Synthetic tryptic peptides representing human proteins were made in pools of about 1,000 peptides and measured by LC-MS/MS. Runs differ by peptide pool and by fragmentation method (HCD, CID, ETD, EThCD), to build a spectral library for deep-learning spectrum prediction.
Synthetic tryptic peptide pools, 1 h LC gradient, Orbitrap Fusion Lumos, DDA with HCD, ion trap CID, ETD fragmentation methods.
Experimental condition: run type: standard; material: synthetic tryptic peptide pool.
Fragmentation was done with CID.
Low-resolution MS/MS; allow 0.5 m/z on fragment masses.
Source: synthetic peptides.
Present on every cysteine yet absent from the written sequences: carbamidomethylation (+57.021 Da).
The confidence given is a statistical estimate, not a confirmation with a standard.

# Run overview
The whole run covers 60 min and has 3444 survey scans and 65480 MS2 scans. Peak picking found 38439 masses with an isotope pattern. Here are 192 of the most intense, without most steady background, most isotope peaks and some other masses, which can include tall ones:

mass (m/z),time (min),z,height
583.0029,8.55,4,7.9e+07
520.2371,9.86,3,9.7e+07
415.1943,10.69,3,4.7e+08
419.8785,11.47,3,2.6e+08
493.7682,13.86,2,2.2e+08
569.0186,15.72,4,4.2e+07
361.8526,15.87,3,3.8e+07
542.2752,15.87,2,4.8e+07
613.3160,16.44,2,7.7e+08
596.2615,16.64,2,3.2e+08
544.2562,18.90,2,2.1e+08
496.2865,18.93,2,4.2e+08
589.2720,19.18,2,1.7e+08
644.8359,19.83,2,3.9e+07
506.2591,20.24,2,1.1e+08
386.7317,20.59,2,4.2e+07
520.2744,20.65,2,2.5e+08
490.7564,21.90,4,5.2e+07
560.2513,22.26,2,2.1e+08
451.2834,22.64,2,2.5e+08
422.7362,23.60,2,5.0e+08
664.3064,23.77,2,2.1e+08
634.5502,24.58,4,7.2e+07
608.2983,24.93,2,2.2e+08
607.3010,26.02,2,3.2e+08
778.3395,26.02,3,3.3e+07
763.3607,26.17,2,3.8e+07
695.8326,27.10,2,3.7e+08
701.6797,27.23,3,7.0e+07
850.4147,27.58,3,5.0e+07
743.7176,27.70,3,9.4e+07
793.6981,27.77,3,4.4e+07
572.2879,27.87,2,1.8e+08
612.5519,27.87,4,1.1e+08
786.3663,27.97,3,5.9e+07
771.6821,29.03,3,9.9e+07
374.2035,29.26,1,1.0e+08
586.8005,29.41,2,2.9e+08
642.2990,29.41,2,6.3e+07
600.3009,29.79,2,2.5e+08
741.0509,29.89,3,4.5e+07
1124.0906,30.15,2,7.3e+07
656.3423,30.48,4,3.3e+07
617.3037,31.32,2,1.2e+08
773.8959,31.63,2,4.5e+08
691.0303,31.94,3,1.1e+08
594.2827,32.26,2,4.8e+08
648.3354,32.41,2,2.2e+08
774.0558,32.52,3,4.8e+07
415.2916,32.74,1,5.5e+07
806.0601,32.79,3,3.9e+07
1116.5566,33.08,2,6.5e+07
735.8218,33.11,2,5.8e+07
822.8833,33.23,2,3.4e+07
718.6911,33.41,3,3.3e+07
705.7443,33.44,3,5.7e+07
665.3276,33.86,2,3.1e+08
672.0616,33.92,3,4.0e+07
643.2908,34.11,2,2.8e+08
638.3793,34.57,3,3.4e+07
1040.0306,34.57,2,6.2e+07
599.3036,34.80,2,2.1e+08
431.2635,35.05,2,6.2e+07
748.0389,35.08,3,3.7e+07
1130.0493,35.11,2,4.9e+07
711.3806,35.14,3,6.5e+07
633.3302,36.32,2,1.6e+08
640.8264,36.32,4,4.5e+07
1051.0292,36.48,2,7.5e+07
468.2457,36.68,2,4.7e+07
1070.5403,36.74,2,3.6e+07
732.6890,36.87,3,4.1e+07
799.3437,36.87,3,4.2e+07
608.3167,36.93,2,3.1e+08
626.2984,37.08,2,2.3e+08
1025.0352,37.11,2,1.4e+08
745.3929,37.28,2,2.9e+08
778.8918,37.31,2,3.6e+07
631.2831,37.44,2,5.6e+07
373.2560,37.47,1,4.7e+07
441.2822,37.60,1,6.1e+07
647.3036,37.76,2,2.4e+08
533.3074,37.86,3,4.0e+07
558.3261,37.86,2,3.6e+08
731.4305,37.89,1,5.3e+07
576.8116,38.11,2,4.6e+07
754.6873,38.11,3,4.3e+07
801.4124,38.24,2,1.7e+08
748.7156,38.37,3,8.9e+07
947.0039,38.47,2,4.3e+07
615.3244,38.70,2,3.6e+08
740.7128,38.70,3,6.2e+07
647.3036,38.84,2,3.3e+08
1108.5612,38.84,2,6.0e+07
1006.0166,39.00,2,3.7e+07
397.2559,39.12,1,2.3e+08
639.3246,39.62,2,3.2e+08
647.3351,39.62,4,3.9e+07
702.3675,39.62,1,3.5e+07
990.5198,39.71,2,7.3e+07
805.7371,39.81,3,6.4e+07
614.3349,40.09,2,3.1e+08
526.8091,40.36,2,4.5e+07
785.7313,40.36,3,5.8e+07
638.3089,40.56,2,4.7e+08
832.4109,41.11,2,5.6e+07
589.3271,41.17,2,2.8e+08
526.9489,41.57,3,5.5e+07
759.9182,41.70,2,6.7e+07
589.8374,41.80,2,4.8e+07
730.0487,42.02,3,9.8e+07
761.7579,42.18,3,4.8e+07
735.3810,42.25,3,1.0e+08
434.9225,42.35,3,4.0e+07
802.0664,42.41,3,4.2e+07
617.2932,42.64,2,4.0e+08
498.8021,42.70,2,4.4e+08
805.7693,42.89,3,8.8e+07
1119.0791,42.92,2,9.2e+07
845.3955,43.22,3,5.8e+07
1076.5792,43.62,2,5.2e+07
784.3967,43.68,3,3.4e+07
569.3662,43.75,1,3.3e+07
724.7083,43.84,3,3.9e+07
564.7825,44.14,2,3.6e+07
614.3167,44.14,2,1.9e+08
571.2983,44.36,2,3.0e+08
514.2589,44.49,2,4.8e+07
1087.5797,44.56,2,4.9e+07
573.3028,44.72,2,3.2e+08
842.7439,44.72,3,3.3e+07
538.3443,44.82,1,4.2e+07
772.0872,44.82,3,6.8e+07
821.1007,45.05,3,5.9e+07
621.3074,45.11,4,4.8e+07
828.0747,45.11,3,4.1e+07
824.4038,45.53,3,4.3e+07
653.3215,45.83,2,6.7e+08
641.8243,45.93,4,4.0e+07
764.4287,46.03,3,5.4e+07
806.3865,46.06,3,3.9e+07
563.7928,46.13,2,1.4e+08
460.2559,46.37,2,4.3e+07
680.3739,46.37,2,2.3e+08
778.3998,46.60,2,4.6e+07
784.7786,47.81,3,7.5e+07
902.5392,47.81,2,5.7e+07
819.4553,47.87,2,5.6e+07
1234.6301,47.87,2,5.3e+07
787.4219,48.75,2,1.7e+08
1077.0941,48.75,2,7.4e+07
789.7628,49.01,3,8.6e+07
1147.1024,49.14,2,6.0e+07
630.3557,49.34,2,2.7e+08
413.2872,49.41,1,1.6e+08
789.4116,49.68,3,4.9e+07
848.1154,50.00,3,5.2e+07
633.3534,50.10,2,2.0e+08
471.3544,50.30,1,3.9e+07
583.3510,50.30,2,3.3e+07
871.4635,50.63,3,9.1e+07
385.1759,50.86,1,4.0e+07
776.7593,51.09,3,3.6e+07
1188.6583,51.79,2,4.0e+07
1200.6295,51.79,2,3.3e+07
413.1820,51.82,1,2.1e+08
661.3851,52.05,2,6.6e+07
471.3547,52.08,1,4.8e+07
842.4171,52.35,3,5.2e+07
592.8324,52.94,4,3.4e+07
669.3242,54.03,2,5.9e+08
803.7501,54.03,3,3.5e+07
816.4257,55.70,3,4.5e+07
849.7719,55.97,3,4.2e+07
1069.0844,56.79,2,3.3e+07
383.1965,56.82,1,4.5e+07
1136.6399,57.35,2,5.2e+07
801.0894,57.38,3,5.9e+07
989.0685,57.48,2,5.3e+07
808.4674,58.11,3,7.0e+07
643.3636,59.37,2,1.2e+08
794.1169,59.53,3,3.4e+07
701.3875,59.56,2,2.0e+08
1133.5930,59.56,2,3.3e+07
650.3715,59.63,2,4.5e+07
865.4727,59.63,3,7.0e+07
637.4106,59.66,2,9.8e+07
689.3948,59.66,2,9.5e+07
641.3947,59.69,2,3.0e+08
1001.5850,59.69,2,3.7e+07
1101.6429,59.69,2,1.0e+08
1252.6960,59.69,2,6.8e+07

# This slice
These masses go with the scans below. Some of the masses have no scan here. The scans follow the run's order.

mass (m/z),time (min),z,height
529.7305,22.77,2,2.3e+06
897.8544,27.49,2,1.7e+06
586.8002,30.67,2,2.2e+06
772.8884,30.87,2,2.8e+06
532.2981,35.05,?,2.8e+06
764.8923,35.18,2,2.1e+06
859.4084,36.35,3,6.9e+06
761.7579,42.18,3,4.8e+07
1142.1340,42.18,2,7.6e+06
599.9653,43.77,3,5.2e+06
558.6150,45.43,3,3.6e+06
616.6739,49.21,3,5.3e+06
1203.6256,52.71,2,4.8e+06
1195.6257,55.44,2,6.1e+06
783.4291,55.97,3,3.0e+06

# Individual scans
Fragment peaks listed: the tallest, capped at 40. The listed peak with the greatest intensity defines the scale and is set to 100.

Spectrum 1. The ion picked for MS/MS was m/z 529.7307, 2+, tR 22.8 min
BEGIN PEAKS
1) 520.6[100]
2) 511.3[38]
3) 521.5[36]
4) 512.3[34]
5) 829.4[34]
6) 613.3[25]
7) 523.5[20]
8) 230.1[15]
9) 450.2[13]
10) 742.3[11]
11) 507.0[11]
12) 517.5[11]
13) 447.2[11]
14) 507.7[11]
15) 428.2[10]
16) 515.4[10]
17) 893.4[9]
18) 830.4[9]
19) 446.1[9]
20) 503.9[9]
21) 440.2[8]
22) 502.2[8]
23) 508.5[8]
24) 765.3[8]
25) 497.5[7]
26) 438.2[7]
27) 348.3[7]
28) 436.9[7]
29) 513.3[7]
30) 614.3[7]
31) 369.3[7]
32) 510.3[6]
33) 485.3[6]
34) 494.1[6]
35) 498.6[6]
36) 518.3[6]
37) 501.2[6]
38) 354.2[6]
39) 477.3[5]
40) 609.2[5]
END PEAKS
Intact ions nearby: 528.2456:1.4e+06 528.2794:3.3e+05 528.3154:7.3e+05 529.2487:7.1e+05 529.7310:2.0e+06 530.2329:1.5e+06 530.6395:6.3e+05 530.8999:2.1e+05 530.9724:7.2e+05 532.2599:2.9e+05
First choice: NDSEYRQF
ID confidence: secure, 99%
Annotation: 520.6 = precursor-H2O++, 829.4 = y6, 613.3 = y4, 230.1 = b2, 450.2 = y3, 742.3 = y5, 447.2 = b7++, 428.2 = b4-H2O, 893.4 = b7, 830.4 = y6 isotope, 446.1 = b4, 765.3 = b6, 614.3 = y4 isotope, 609.2 = b5

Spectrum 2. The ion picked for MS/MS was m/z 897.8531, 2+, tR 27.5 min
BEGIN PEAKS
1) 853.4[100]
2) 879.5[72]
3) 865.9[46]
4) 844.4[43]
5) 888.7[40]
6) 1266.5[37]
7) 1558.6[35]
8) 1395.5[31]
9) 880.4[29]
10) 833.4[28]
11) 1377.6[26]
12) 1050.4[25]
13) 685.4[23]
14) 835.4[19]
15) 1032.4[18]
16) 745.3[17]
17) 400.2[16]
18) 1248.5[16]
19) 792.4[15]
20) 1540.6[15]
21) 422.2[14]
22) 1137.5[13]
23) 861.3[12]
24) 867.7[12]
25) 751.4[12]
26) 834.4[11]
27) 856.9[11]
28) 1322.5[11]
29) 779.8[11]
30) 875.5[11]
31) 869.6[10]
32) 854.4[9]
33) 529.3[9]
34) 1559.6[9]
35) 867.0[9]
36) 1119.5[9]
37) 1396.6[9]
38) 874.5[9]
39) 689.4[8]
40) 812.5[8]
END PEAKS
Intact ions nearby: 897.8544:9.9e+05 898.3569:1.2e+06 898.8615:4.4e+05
First choice: ELDDYREESEEYM[+15.9949]A
ID confidence: secure, 99%
Annotation: 853.4 = b13++, 844.4 = b13-H2O++, 888.7 = precursor-H2O++, 1266.5 = b10, 1558.6 = b12, 1395.5 = b11, 833.4 = y13++, 1377.6 = b11-H2O, 1050.4 = b8, 1032.4 = b8-H2O, 745.3 = y6, 400.2 = y3, 1248.5 = b10-H2O, 792.4 = b6, 1540.6 = b12-H2O, 1137.5 = b9, 1322.5 = y10, 529.3 = y4, 1559.6 = b12 isotope, 1119.5 = b9-H2O, 1396.6 = b11 isotope, 874.5 = y7

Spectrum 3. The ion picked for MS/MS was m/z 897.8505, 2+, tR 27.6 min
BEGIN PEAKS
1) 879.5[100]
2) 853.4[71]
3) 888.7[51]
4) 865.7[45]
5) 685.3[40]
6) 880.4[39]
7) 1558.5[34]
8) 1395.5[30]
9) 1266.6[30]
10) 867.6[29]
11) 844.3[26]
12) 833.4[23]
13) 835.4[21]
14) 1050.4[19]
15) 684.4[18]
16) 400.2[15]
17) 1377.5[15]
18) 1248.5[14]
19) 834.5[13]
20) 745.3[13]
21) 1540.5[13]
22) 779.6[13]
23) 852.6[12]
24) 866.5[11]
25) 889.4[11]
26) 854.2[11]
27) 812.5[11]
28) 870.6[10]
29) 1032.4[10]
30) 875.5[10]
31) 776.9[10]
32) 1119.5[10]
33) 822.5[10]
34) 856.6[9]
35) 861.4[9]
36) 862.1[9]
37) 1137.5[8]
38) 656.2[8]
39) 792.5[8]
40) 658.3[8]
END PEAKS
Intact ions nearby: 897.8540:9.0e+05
The same precursor as scan 2 and at about the same time. The peaks in common include scan 2's b9, b10, b11, b12, b13++, y3, y6 and y13++.
First choice: ELDDYREESEEYM[+15.9949]A
ID confidence: secure, 99%
Annotation: 853.4 = b13++, 888.7 = precursor-H2O++, 1558.5 = b12, 1395.5 = b11, 1266.6 = b10, 833.4 = y13++, 1050.4 = b8, 400.2 = y3, 1377.5 = b11-H2O, 1248.5 = b10-H2O, 745.3 = y6, 1540.5 = b12-H2O, 1032.4 = b8-H2O, 776.9 = y12++, 1119.5 = b9-H2O, 1137.5 = b9, 792.5 = b6, 658.3 = y5

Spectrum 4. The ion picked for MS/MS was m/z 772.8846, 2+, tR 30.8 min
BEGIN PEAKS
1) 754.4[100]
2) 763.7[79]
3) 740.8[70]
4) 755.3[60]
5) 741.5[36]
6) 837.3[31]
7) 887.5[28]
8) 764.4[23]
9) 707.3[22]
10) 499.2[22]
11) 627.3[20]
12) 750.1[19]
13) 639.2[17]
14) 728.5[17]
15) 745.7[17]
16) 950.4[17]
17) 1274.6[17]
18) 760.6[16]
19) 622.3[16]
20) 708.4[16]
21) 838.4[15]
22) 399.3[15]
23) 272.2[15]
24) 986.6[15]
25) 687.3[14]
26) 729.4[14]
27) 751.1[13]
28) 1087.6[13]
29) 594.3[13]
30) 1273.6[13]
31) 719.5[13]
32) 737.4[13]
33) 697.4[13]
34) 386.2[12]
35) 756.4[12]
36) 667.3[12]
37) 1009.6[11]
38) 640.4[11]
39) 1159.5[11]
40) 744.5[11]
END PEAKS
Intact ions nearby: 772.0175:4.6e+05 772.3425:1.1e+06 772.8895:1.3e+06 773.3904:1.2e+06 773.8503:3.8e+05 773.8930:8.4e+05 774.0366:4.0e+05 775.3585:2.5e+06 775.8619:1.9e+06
First choice: PEGSSTVM[+15.9949]LQLNPR
ID confidence: probable, 90%
Annotation: 763.7 = precursor-H2O++, 887.5 = y7, 499.2 = y4, 627.3 = y5, 272.2 = y2, 986.6 = y8, 1087.6 = y9, 1273.6 = b12, 386.2 = y3, 1159.5 = b11

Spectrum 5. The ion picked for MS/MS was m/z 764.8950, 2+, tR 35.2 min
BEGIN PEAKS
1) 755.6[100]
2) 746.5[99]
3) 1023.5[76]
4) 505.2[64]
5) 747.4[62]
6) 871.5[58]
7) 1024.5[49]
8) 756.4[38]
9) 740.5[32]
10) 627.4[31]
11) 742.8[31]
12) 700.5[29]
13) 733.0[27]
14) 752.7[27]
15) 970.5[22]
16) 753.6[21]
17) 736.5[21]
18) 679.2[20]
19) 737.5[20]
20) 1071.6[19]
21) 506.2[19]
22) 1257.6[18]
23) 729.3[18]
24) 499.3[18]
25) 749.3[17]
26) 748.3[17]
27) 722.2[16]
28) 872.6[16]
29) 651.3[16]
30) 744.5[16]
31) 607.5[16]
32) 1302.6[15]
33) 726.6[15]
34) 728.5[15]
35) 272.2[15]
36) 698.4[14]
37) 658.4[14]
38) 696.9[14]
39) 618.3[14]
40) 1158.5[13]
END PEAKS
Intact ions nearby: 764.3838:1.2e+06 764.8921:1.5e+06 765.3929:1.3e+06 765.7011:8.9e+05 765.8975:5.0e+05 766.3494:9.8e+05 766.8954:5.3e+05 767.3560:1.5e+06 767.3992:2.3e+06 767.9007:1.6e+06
Compared with scan 4, the neutral mass is about 15.98 Da lighter. Shared peaks include that scan's y2, y4 and y5. Moved by the same mass: that scan's b12 to 1257.6, y7 to 871.5, y8 to 970.5, y9 to 1071.6.
First choice: PEGSSTVMLQLNPR
ID confidence: secure, 99%
Annotation: 755.6 = precursor-H2O++, 871.5 = y7, 740.5 = y6, 627.4 = y5, 970.5 = y8, 1071.6 = y9, 1257.6 = b12, 499.3 = y4, 872.6 = y7 isotope, 1302.6 = y12, 272.2 = y2, 658.4 = b7, 1158.5 = y10

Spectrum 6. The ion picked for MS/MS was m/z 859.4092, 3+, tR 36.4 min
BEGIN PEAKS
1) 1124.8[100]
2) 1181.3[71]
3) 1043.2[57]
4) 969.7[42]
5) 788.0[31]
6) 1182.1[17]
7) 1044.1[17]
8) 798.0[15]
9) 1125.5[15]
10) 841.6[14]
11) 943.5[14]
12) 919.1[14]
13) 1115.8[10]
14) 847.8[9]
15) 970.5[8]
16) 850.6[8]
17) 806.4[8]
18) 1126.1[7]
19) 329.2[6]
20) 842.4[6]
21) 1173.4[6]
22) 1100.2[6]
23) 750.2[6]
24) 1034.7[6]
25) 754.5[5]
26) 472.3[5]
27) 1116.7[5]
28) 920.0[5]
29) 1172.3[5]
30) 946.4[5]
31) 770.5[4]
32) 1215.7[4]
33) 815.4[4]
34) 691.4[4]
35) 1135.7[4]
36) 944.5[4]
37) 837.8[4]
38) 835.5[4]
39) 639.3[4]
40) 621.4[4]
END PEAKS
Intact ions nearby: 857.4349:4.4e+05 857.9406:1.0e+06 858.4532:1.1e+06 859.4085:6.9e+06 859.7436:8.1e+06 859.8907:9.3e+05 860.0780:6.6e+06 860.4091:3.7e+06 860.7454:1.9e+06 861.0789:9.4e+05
First choice: SQIYFTLESHENALHDAEIACK
ID confidence: secure, 99%
Annotation: 1124.8 = y19++, 1181.3 = y20++, 1043.2 = y18++, 969.7 = y17++, 788.0 = y20+++, 798.0 = y14++, 943.5 = y8, 919.1 = y16++, 1115.8 = y19-H2O++, 806.4 = y7, 329.2 = b3, 1100.2 = b19++, 750.2 = y19+++, 754.5 = y13++, 472.3 = y8++, 1172.3 = y20-H2O++, 1215.7 = b21++, 691.4 = y6, 1135.7 = b20++, 944.5 = y8 isotope, 835.5 = b7-H2O, 639.3 = b5

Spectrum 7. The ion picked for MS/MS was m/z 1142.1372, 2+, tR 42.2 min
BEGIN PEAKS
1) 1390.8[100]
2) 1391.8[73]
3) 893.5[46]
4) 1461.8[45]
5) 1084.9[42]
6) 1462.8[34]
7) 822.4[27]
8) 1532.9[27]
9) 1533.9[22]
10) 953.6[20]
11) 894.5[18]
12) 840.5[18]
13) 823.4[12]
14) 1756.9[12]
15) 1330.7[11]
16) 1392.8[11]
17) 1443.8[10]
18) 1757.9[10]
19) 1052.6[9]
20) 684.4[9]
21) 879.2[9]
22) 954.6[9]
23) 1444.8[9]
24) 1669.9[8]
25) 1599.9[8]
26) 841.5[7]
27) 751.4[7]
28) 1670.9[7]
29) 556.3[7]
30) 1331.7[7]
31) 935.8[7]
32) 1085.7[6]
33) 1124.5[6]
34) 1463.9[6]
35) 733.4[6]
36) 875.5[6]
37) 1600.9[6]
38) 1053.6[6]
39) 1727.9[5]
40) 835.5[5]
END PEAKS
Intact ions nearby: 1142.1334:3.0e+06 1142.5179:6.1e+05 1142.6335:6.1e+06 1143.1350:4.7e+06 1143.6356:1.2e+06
First choice: DGQIISHAAPQLVLGVQGPNLR
ID confidence: secure, 99%
Annotation: 1390.8 = y13, 1391.8 = y13 isotope, 893.5 = b9, 1461.8 = y14, 1084.9 = y21++, 1462.8 = y14 isotope, 822.4 = b8, 1532.9 = y15, 1533.9 = y15 isotope, 953.6 = y9, 894.5 = b9 isotope, 840.5 = y8, 1756.9 = y17, 1330.7 = b13, 1443.8 = b14, 1757.9 = y17 isotope, 1052.6 = y10, 684.4 = y6, 879.2 = y17++, 954.6 = y9 isotope, 1444.8 = b14 isotope, 1669.9 = y16, 1599.9 = b16, 841.5 = y8 isotope, 751.4 = b7, 1670.9 = y16 isotope, 556.3 = y5, 1331.7 = b13 isotope, 935.8 = y18++, 733.4 = b7-H2O, 875.5 = b9-H2O, 1600.9 = b16 isotope, 1053.6 = y10 isotope, 1727.9 = b17, 835.5 = y16++

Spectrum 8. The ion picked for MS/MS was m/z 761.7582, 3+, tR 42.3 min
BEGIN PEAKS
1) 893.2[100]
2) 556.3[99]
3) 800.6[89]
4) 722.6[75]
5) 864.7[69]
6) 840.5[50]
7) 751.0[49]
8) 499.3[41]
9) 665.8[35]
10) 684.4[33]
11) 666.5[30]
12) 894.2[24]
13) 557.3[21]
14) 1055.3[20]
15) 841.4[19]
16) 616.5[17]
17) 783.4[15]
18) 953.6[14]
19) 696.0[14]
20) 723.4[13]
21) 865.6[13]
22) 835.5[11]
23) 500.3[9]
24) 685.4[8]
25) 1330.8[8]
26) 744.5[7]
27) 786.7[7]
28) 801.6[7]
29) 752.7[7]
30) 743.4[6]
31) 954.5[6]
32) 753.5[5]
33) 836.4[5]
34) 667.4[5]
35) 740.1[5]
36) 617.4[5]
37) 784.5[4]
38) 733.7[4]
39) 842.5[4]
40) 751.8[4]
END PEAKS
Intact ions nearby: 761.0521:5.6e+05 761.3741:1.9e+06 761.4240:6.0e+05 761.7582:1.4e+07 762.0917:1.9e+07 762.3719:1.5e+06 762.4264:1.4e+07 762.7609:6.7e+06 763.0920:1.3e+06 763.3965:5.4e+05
Same neutral mass as scan 7, at another charge and at about the same time. The peaks in common include scan 7's b13, y5, y6, y8, y9 and y16++.
First choice: DGQIISHAAPQLVLGVQGPNLR
ID confidence: secure, 99%
Annotation: 893.2 = b18++, 556.3 = y5, 800.6 = b16++, 722.6 = b14++, 864.7 = b17++, 840.5 = y8, 751.0 = b15++, 499.3 = y4, 665.8 = b13++, 684.4 = y6, 557.3 = y5 isotope, 1055.3 = b21++, 841.4 = y8 isotope, 616.5 = b12++, 783.4 = y7, 953.6 = y9, 696.0 = y13++, 835.5 = y16++, 500.3 = y4 isotope, 685.4 = y6 isotope, 1330.8 = b13, 954.5 = y9 isotope, 784.5 = y7 isotope

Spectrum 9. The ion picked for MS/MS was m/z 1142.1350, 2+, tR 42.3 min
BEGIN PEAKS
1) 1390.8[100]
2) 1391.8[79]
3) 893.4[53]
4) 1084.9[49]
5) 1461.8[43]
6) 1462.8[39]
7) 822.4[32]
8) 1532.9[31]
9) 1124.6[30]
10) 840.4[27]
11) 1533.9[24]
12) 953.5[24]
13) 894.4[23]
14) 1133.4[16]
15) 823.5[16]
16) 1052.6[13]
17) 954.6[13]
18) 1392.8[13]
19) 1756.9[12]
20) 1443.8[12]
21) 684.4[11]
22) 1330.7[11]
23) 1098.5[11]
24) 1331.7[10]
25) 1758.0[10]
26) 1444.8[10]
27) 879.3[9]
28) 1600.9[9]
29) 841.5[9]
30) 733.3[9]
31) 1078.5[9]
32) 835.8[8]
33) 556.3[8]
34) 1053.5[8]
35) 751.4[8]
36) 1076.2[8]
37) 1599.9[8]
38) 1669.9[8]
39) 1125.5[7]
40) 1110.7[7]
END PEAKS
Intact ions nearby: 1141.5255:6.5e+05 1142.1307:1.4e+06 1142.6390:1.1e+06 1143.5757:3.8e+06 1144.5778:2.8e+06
The same neutral mass as scan 8, at another charge and at about the same time. The peaks in common include that scan's b13, y5, y6, y8, y9 and y16++.
First choice: DGQIISHAAPQLVLGVQGPNLR
ID confidence: secure, 99%
Annotation: 1390.8 = y13, 1391.8 = y13 isotope, 893.4 = b9, 1084.9 = y21++, 1461.8 = y14, 1462.8 = y14 isotope, 822.4 = b8, 1532.9 = y15, 840.4 = y8, 1533.9 = y15 isotope, 953.5 = y9, 894.4 = b9 isotope, 1133.4 = precursor-H2O++, 1052.6 = y10, 954.6 = y9 isotope, 1756.9 = y17, 1443.8 = b14, 684.4 = y6, 1330.7 = b13, 1331.7 = b13 isotope, 1758.0 = y17 isotope, 1444.8 = b14 isotope, 879.3 = y17++, 1600.9 = b16 isotope, 841.5 = y8 isotope, 733.3 = b7-H2O, 835.8 = y16++, 556.3 = y5, 1053.5 = y10 isotope, 751.4 = b7, 1599.9 = b16, 1669.9 = y16

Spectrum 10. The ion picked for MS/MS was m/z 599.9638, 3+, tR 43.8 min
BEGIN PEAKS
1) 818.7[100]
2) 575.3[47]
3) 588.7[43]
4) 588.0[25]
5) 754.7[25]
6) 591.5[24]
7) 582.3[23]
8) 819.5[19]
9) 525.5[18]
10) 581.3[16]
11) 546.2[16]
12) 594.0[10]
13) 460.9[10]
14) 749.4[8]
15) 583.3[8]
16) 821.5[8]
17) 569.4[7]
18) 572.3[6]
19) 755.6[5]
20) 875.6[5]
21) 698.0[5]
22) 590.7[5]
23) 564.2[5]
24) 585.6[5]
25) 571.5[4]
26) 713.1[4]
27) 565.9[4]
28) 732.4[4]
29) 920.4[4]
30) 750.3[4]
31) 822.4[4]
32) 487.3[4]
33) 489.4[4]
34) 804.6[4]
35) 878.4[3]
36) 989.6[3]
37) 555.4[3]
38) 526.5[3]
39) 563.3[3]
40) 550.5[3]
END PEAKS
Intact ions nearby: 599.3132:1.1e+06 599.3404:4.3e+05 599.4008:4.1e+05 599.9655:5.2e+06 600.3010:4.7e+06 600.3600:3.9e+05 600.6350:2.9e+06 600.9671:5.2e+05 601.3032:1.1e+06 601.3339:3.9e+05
First choice: DLAHLAAEVEGKCLQSG
ID confidence: secure, 99%
Annotation: 818.7 = b15++, 575.3 = b16+++, 754.7 = b14++, 525.5 = b10++, 546.2 = y5-H2O or b15+++, 594.0 = precursor-H2O+++, 460.9 = b9++, 749.4 = y7, 821.5 = b8, 698.0 = b13++, 564.2 = y5, 732.4 = y7-NH3, 920.4 = b9, 750.3 = y7 isotope, 822.4 = b8 isotope, 489.4 = y9++, 878.4 = y8, 550.5 = b5

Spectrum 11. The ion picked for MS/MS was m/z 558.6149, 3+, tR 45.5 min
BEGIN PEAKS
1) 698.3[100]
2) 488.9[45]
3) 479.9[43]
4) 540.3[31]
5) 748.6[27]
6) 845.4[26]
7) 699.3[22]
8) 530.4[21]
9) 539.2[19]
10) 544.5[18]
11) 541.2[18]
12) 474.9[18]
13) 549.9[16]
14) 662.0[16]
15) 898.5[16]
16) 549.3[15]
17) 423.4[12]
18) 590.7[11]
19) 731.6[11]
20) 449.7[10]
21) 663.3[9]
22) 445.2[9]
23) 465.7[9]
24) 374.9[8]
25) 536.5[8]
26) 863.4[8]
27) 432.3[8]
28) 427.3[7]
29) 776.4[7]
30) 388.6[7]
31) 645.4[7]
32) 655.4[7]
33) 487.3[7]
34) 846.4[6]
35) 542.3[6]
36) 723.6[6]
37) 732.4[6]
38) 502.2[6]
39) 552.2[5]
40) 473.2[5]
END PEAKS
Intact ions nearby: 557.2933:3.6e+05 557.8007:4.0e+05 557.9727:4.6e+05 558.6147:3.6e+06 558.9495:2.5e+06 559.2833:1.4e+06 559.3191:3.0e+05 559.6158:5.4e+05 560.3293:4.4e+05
First choice: MPHSPLISIPHVWC
ID confidence: secure, 99%
Annotation: 698.3 = y5, 488.9 = b9++, 479.9 = b9-H2O++, 748.6 = b13++, 845.4 = b8-H2O, 699.3 = y5 isotope, 898.5 = y7, 423.4 = b8-H2O++, 449.7 = y7++, 663.3 = b6, 863.4 = b8, 432.3 = b8++, 776.4 = b7, 645.4 = b6-H2O, 846.4 = b8-H2O isotope, 723.6 = y12++

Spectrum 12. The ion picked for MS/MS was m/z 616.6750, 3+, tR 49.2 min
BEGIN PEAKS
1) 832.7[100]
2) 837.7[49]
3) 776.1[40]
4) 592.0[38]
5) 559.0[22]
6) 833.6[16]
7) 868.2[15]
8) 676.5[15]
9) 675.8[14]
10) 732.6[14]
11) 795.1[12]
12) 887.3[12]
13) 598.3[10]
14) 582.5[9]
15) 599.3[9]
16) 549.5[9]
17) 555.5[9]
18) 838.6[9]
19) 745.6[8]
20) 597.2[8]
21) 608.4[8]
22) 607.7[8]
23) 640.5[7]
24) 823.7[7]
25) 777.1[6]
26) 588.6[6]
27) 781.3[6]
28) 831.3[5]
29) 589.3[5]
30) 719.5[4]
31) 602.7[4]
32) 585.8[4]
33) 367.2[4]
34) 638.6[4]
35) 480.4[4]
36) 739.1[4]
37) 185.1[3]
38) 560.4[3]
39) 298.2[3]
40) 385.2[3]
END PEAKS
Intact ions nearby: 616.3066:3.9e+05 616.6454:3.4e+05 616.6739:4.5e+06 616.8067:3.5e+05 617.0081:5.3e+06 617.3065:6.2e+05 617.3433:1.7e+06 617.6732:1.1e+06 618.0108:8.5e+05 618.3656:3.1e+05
First choice: LALSIASGLAHLHM[+15.9949]EIVG
ID confidence: secure, 99%
Annotation: 832.7 = y16++, 837.7 = b16++, 776.1 = y15++, 592.0 = b17+++, 559.0 = b16+++, 868.2 = y17++, 675.8 = y13++, 732.6 = y14++, 887.3 = b17++, 549.5 = y16-H2O+++, 555.5 = y16+++, 597.2 = y11++, 640.5 = y12++, 367.2 = b4-H2O, 480.4 = b5-H2O, 185.1 = b2, 298.2 = b3, 385.2 = b4

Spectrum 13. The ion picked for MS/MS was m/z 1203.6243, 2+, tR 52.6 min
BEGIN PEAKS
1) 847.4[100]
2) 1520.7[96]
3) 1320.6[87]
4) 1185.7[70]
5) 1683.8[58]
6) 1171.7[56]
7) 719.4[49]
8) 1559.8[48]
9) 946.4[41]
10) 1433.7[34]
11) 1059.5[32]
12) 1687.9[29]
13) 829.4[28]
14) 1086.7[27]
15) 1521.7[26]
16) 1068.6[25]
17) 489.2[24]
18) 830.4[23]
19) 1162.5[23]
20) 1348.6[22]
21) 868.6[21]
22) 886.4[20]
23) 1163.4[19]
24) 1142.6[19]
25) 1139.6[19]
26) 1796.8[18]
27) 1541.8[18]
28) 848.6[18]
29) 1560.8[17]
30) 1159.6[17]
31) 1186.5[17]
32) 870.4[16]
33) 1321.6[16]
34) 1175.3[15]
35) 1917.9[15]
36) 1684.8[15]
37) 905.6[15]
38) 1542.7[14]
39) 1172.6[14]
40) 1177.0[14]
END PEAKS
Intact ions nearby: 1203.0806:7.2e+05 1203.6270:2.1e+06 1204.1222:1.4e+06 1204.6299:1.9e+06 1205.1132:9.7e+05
First choice: GPLLTQLYSLNM[+15.9949]LVQTEGQER
ID confidence: secure, 99%
Annotation: 847.4 = y7, 1520.7 = y13, 1320.6 = y11, 1683.8 = y14, 719.4 = y6, 1559.8 = b14, 946.4 = y8, 1433.7 = y12, 1059.5 = y9, 1687.9 = b15, 829.4 = y7-H2O, 1086.7 = b10, 1521.7 = y13 isotope, 1068.6 = b10-H2O, 489.2 = y4, 868.6 = b8-H2O, 886.4 = b8, 1796.8 = y15, 1541.8 = b14-H2O, 848.6 = y7 isotope, 1560.8 = b14 isotope, 1321.6 = y11 isotope, 1175.3 = y20++, 1917.9 = b17, 1684.8 = y14 isotope, 1542.7 = b14-H2O isotope

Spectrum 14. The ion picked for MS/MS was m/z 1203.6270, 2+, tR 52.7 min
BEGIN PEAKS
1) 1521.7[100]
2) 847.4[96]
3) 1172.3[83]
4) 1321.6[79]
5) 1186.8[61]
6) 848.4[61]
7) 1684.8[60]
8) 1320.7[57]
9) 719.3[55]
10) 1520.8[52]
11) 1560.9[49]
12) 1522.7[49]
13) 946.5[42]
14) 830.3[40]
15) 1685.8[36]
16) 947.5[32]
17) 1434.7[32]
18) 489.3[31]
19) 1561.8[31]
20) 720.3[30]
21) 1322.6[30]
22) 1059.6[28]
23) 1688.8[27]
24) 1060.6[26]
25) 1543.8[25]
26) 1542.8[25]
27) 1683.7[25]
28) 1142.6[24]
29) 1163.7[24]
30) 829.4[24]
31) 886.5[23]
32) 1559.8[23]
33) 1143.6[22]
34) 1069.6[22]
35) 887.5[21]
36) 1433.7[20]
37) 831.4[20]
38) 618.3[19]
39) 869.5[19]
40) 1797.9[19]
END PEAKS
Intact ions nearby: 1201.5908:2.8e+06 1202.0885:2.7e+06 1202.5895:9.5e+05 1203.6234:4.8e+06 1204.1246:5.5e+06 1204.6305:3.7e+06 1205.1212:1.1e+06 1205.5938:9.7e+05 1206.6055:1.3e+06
Same precursor as scan 13 and at about the same time. The peaks in common include scan 13's y6, y7, y8, y9, y11, y12, y13 and y14.
First choice: GPLLTQLYSLNM[+15.9949]LVQTEGQER
ID confidence: secure, 99%
Annotation: 847.4 = y7, 848.4 = y7 isotope, 1320.7 = y11, 719.3 = y6, 1520.8 = y13, 946.5 = y8, 830.3 = y7-NH3, 947.5 = y8 isotope, 489.3 = y4, 720.3 = y6 isotope, 1059.6 = y9, 1543.8 = b14-NH3 isotope, 1542.8 = b14-NH3, 1683.7 = y14, 829.4 = y7-H2O, 886.5 = b8, 1559.8 = b14, 1069.6 = b10-NH3, 1433.7 = y12, 831.4 = y7-NH3 isotope, 618.3 = y5, 869.5 = b8-NH3

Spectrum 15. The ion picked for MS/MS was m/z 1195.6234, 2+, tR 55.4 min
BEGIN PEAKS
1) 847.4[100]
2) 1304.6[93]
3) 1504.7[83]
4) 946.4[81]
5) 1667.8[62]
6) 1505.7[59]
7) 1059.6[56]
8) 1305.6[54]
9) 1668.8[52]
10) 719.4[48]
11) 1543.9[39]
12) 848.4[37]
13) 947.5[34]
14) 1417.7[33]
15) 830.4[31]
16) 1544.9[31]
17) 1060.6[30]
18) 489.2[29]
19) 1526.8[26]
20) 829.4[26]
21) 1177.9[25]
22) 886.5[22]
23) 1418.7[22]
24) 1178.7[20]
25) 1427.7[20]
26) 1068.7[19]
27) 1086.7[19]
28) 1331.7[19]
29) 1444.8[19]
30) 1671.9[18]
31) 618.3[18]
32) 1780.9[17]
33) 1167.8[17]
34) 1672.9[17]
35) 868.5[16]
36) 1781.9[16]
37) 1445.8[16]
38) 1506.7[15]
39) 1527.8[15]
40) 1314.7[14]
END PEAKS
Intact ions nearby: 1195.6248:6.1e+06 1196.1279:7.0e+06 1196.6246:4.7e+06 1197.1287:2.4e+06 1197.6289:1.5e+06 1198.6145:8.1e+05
Relative to scan 13, the neutral mass is about 16.00 Da lighter. Recurring here: scan 13's b8, b10, y4, y6, y7, y8 and y9. Moved by the same mass: scan 13's b14 to 1543.9, b15 to 1671.9, y11 to 1304.6, y12 to 1417.7, y13 to 1504.7.
First choice: GPLLTQLYSLNMLVQTEGQER
ID confidence: secure, 99%
Annotation: 847.4 = y7, 1304.6 = y11, 1504.7 = y13, 946.4 = y8, 1667.8 = y14, 1505.7 = y13 isotope, 1059.6 = y9, 1305.6 = y11 isotope, 1668.8 = y14 isotope, 719.4 = y6, 1543.9 = b14, 848.4 = y7 isotope, 947.5 = y8 isotope, 1417.7 = y12, 830.4 = y7-NH3, 1544.9 = b14 isotope, 1060.6 = y9 isotope, 489.2 = y4, 1526.8 = b14-NH3, 829.4 = y7-H2O, 886.5 = b8, 1418.7 = y12 isotope, 1427.7 = b13-NH3, 1068.7 = b10-H2O, 1086.7 = b10, 1331.7 = b12, 1444.8 = b13, 1671.9 = b15, 618.3 = y5, 1780.9 = y15, 1672.9 = b15 isotope, 868.5 = b8-H2O, 1781.9 = y15 isotope, 1445.8 = b13 isotope, 1527.8 = b14-NH3 isotope, 1314.7 = b12-NH3

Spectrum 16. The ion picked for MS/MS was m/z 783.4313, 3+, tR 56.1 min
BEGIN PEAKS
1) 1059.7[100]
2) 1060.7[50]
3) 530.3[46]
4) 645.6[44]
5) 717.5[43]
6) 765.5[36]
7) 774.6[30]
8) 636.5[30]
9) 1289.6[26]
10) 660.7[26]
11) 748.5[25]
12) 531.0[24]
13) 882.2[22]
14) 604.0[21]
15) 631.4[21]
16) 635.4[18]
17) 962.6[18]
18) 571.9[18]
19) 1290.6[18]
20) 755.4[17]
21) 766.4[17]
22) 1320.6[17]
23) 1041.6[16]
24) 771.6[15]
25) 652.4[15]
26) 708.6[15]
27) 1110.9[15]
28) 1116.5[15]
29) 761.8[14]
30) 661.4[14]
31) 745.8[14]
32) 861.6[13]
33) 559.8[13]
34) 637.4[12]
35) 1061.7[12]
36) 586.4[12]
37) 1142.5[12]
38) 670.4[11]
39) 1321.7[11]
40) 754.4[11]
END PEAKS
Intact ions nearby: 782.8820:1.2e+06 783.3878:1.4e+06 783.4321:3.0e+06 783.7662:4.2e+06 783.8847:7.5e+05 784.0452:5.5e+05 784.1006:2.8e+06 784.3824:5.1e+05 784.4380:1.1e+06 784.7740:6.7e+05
First choice: TKNEPASADDFLPTLIYIVLK
ID confidence: probable, 90%
Annotation: 1059.7 = y9, 1060.7 = y9 isotope, 530.3 = y9++, 645.6 = b12++, 636.5 = b12-H2O++, 1289.6 = b12, 660.7 = y11++, 748.5 = y6, 635.4 = y5, 962.6 = y8, 1290.6 = b12 isotope, 1041.6 = y9-H2O, 861.6 = y7

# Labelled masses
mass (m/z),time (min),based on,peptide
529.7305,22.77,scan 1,NDSEYRQF
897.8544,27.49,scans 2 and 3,ELDDYREESEEYM[+15.9949]A
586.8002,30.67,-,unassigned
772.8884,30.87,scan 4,PEGSSTVM[+15.9949]LQLNPR
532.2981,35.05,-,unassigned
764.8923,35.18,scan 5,PEGSSTVMLQLNPR
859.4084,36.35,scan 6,SQIYFTLESHENALHDAEIACK
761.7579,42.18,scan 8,DGQIISHAAPQLVLGVQGPNLR
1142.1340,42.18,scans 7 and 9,DGQIISHAAPQLVLGVQGPNLR
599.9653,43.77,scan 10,DLAHLAAEVEGKCLQSG
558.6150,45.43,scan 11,MPHSPLISIPHVWC
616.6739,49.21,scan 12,LALSIASGLAHLHM[+15.9949]EIVG
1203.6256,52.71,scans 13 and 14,GPLLTQLYSLNM[+15.9949]LVQTEGQER
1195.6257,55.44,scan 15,GPLLTQLYSLNMLVQTEGQER
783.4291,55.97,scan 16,TKNEPASADDFLPTLIYIVLK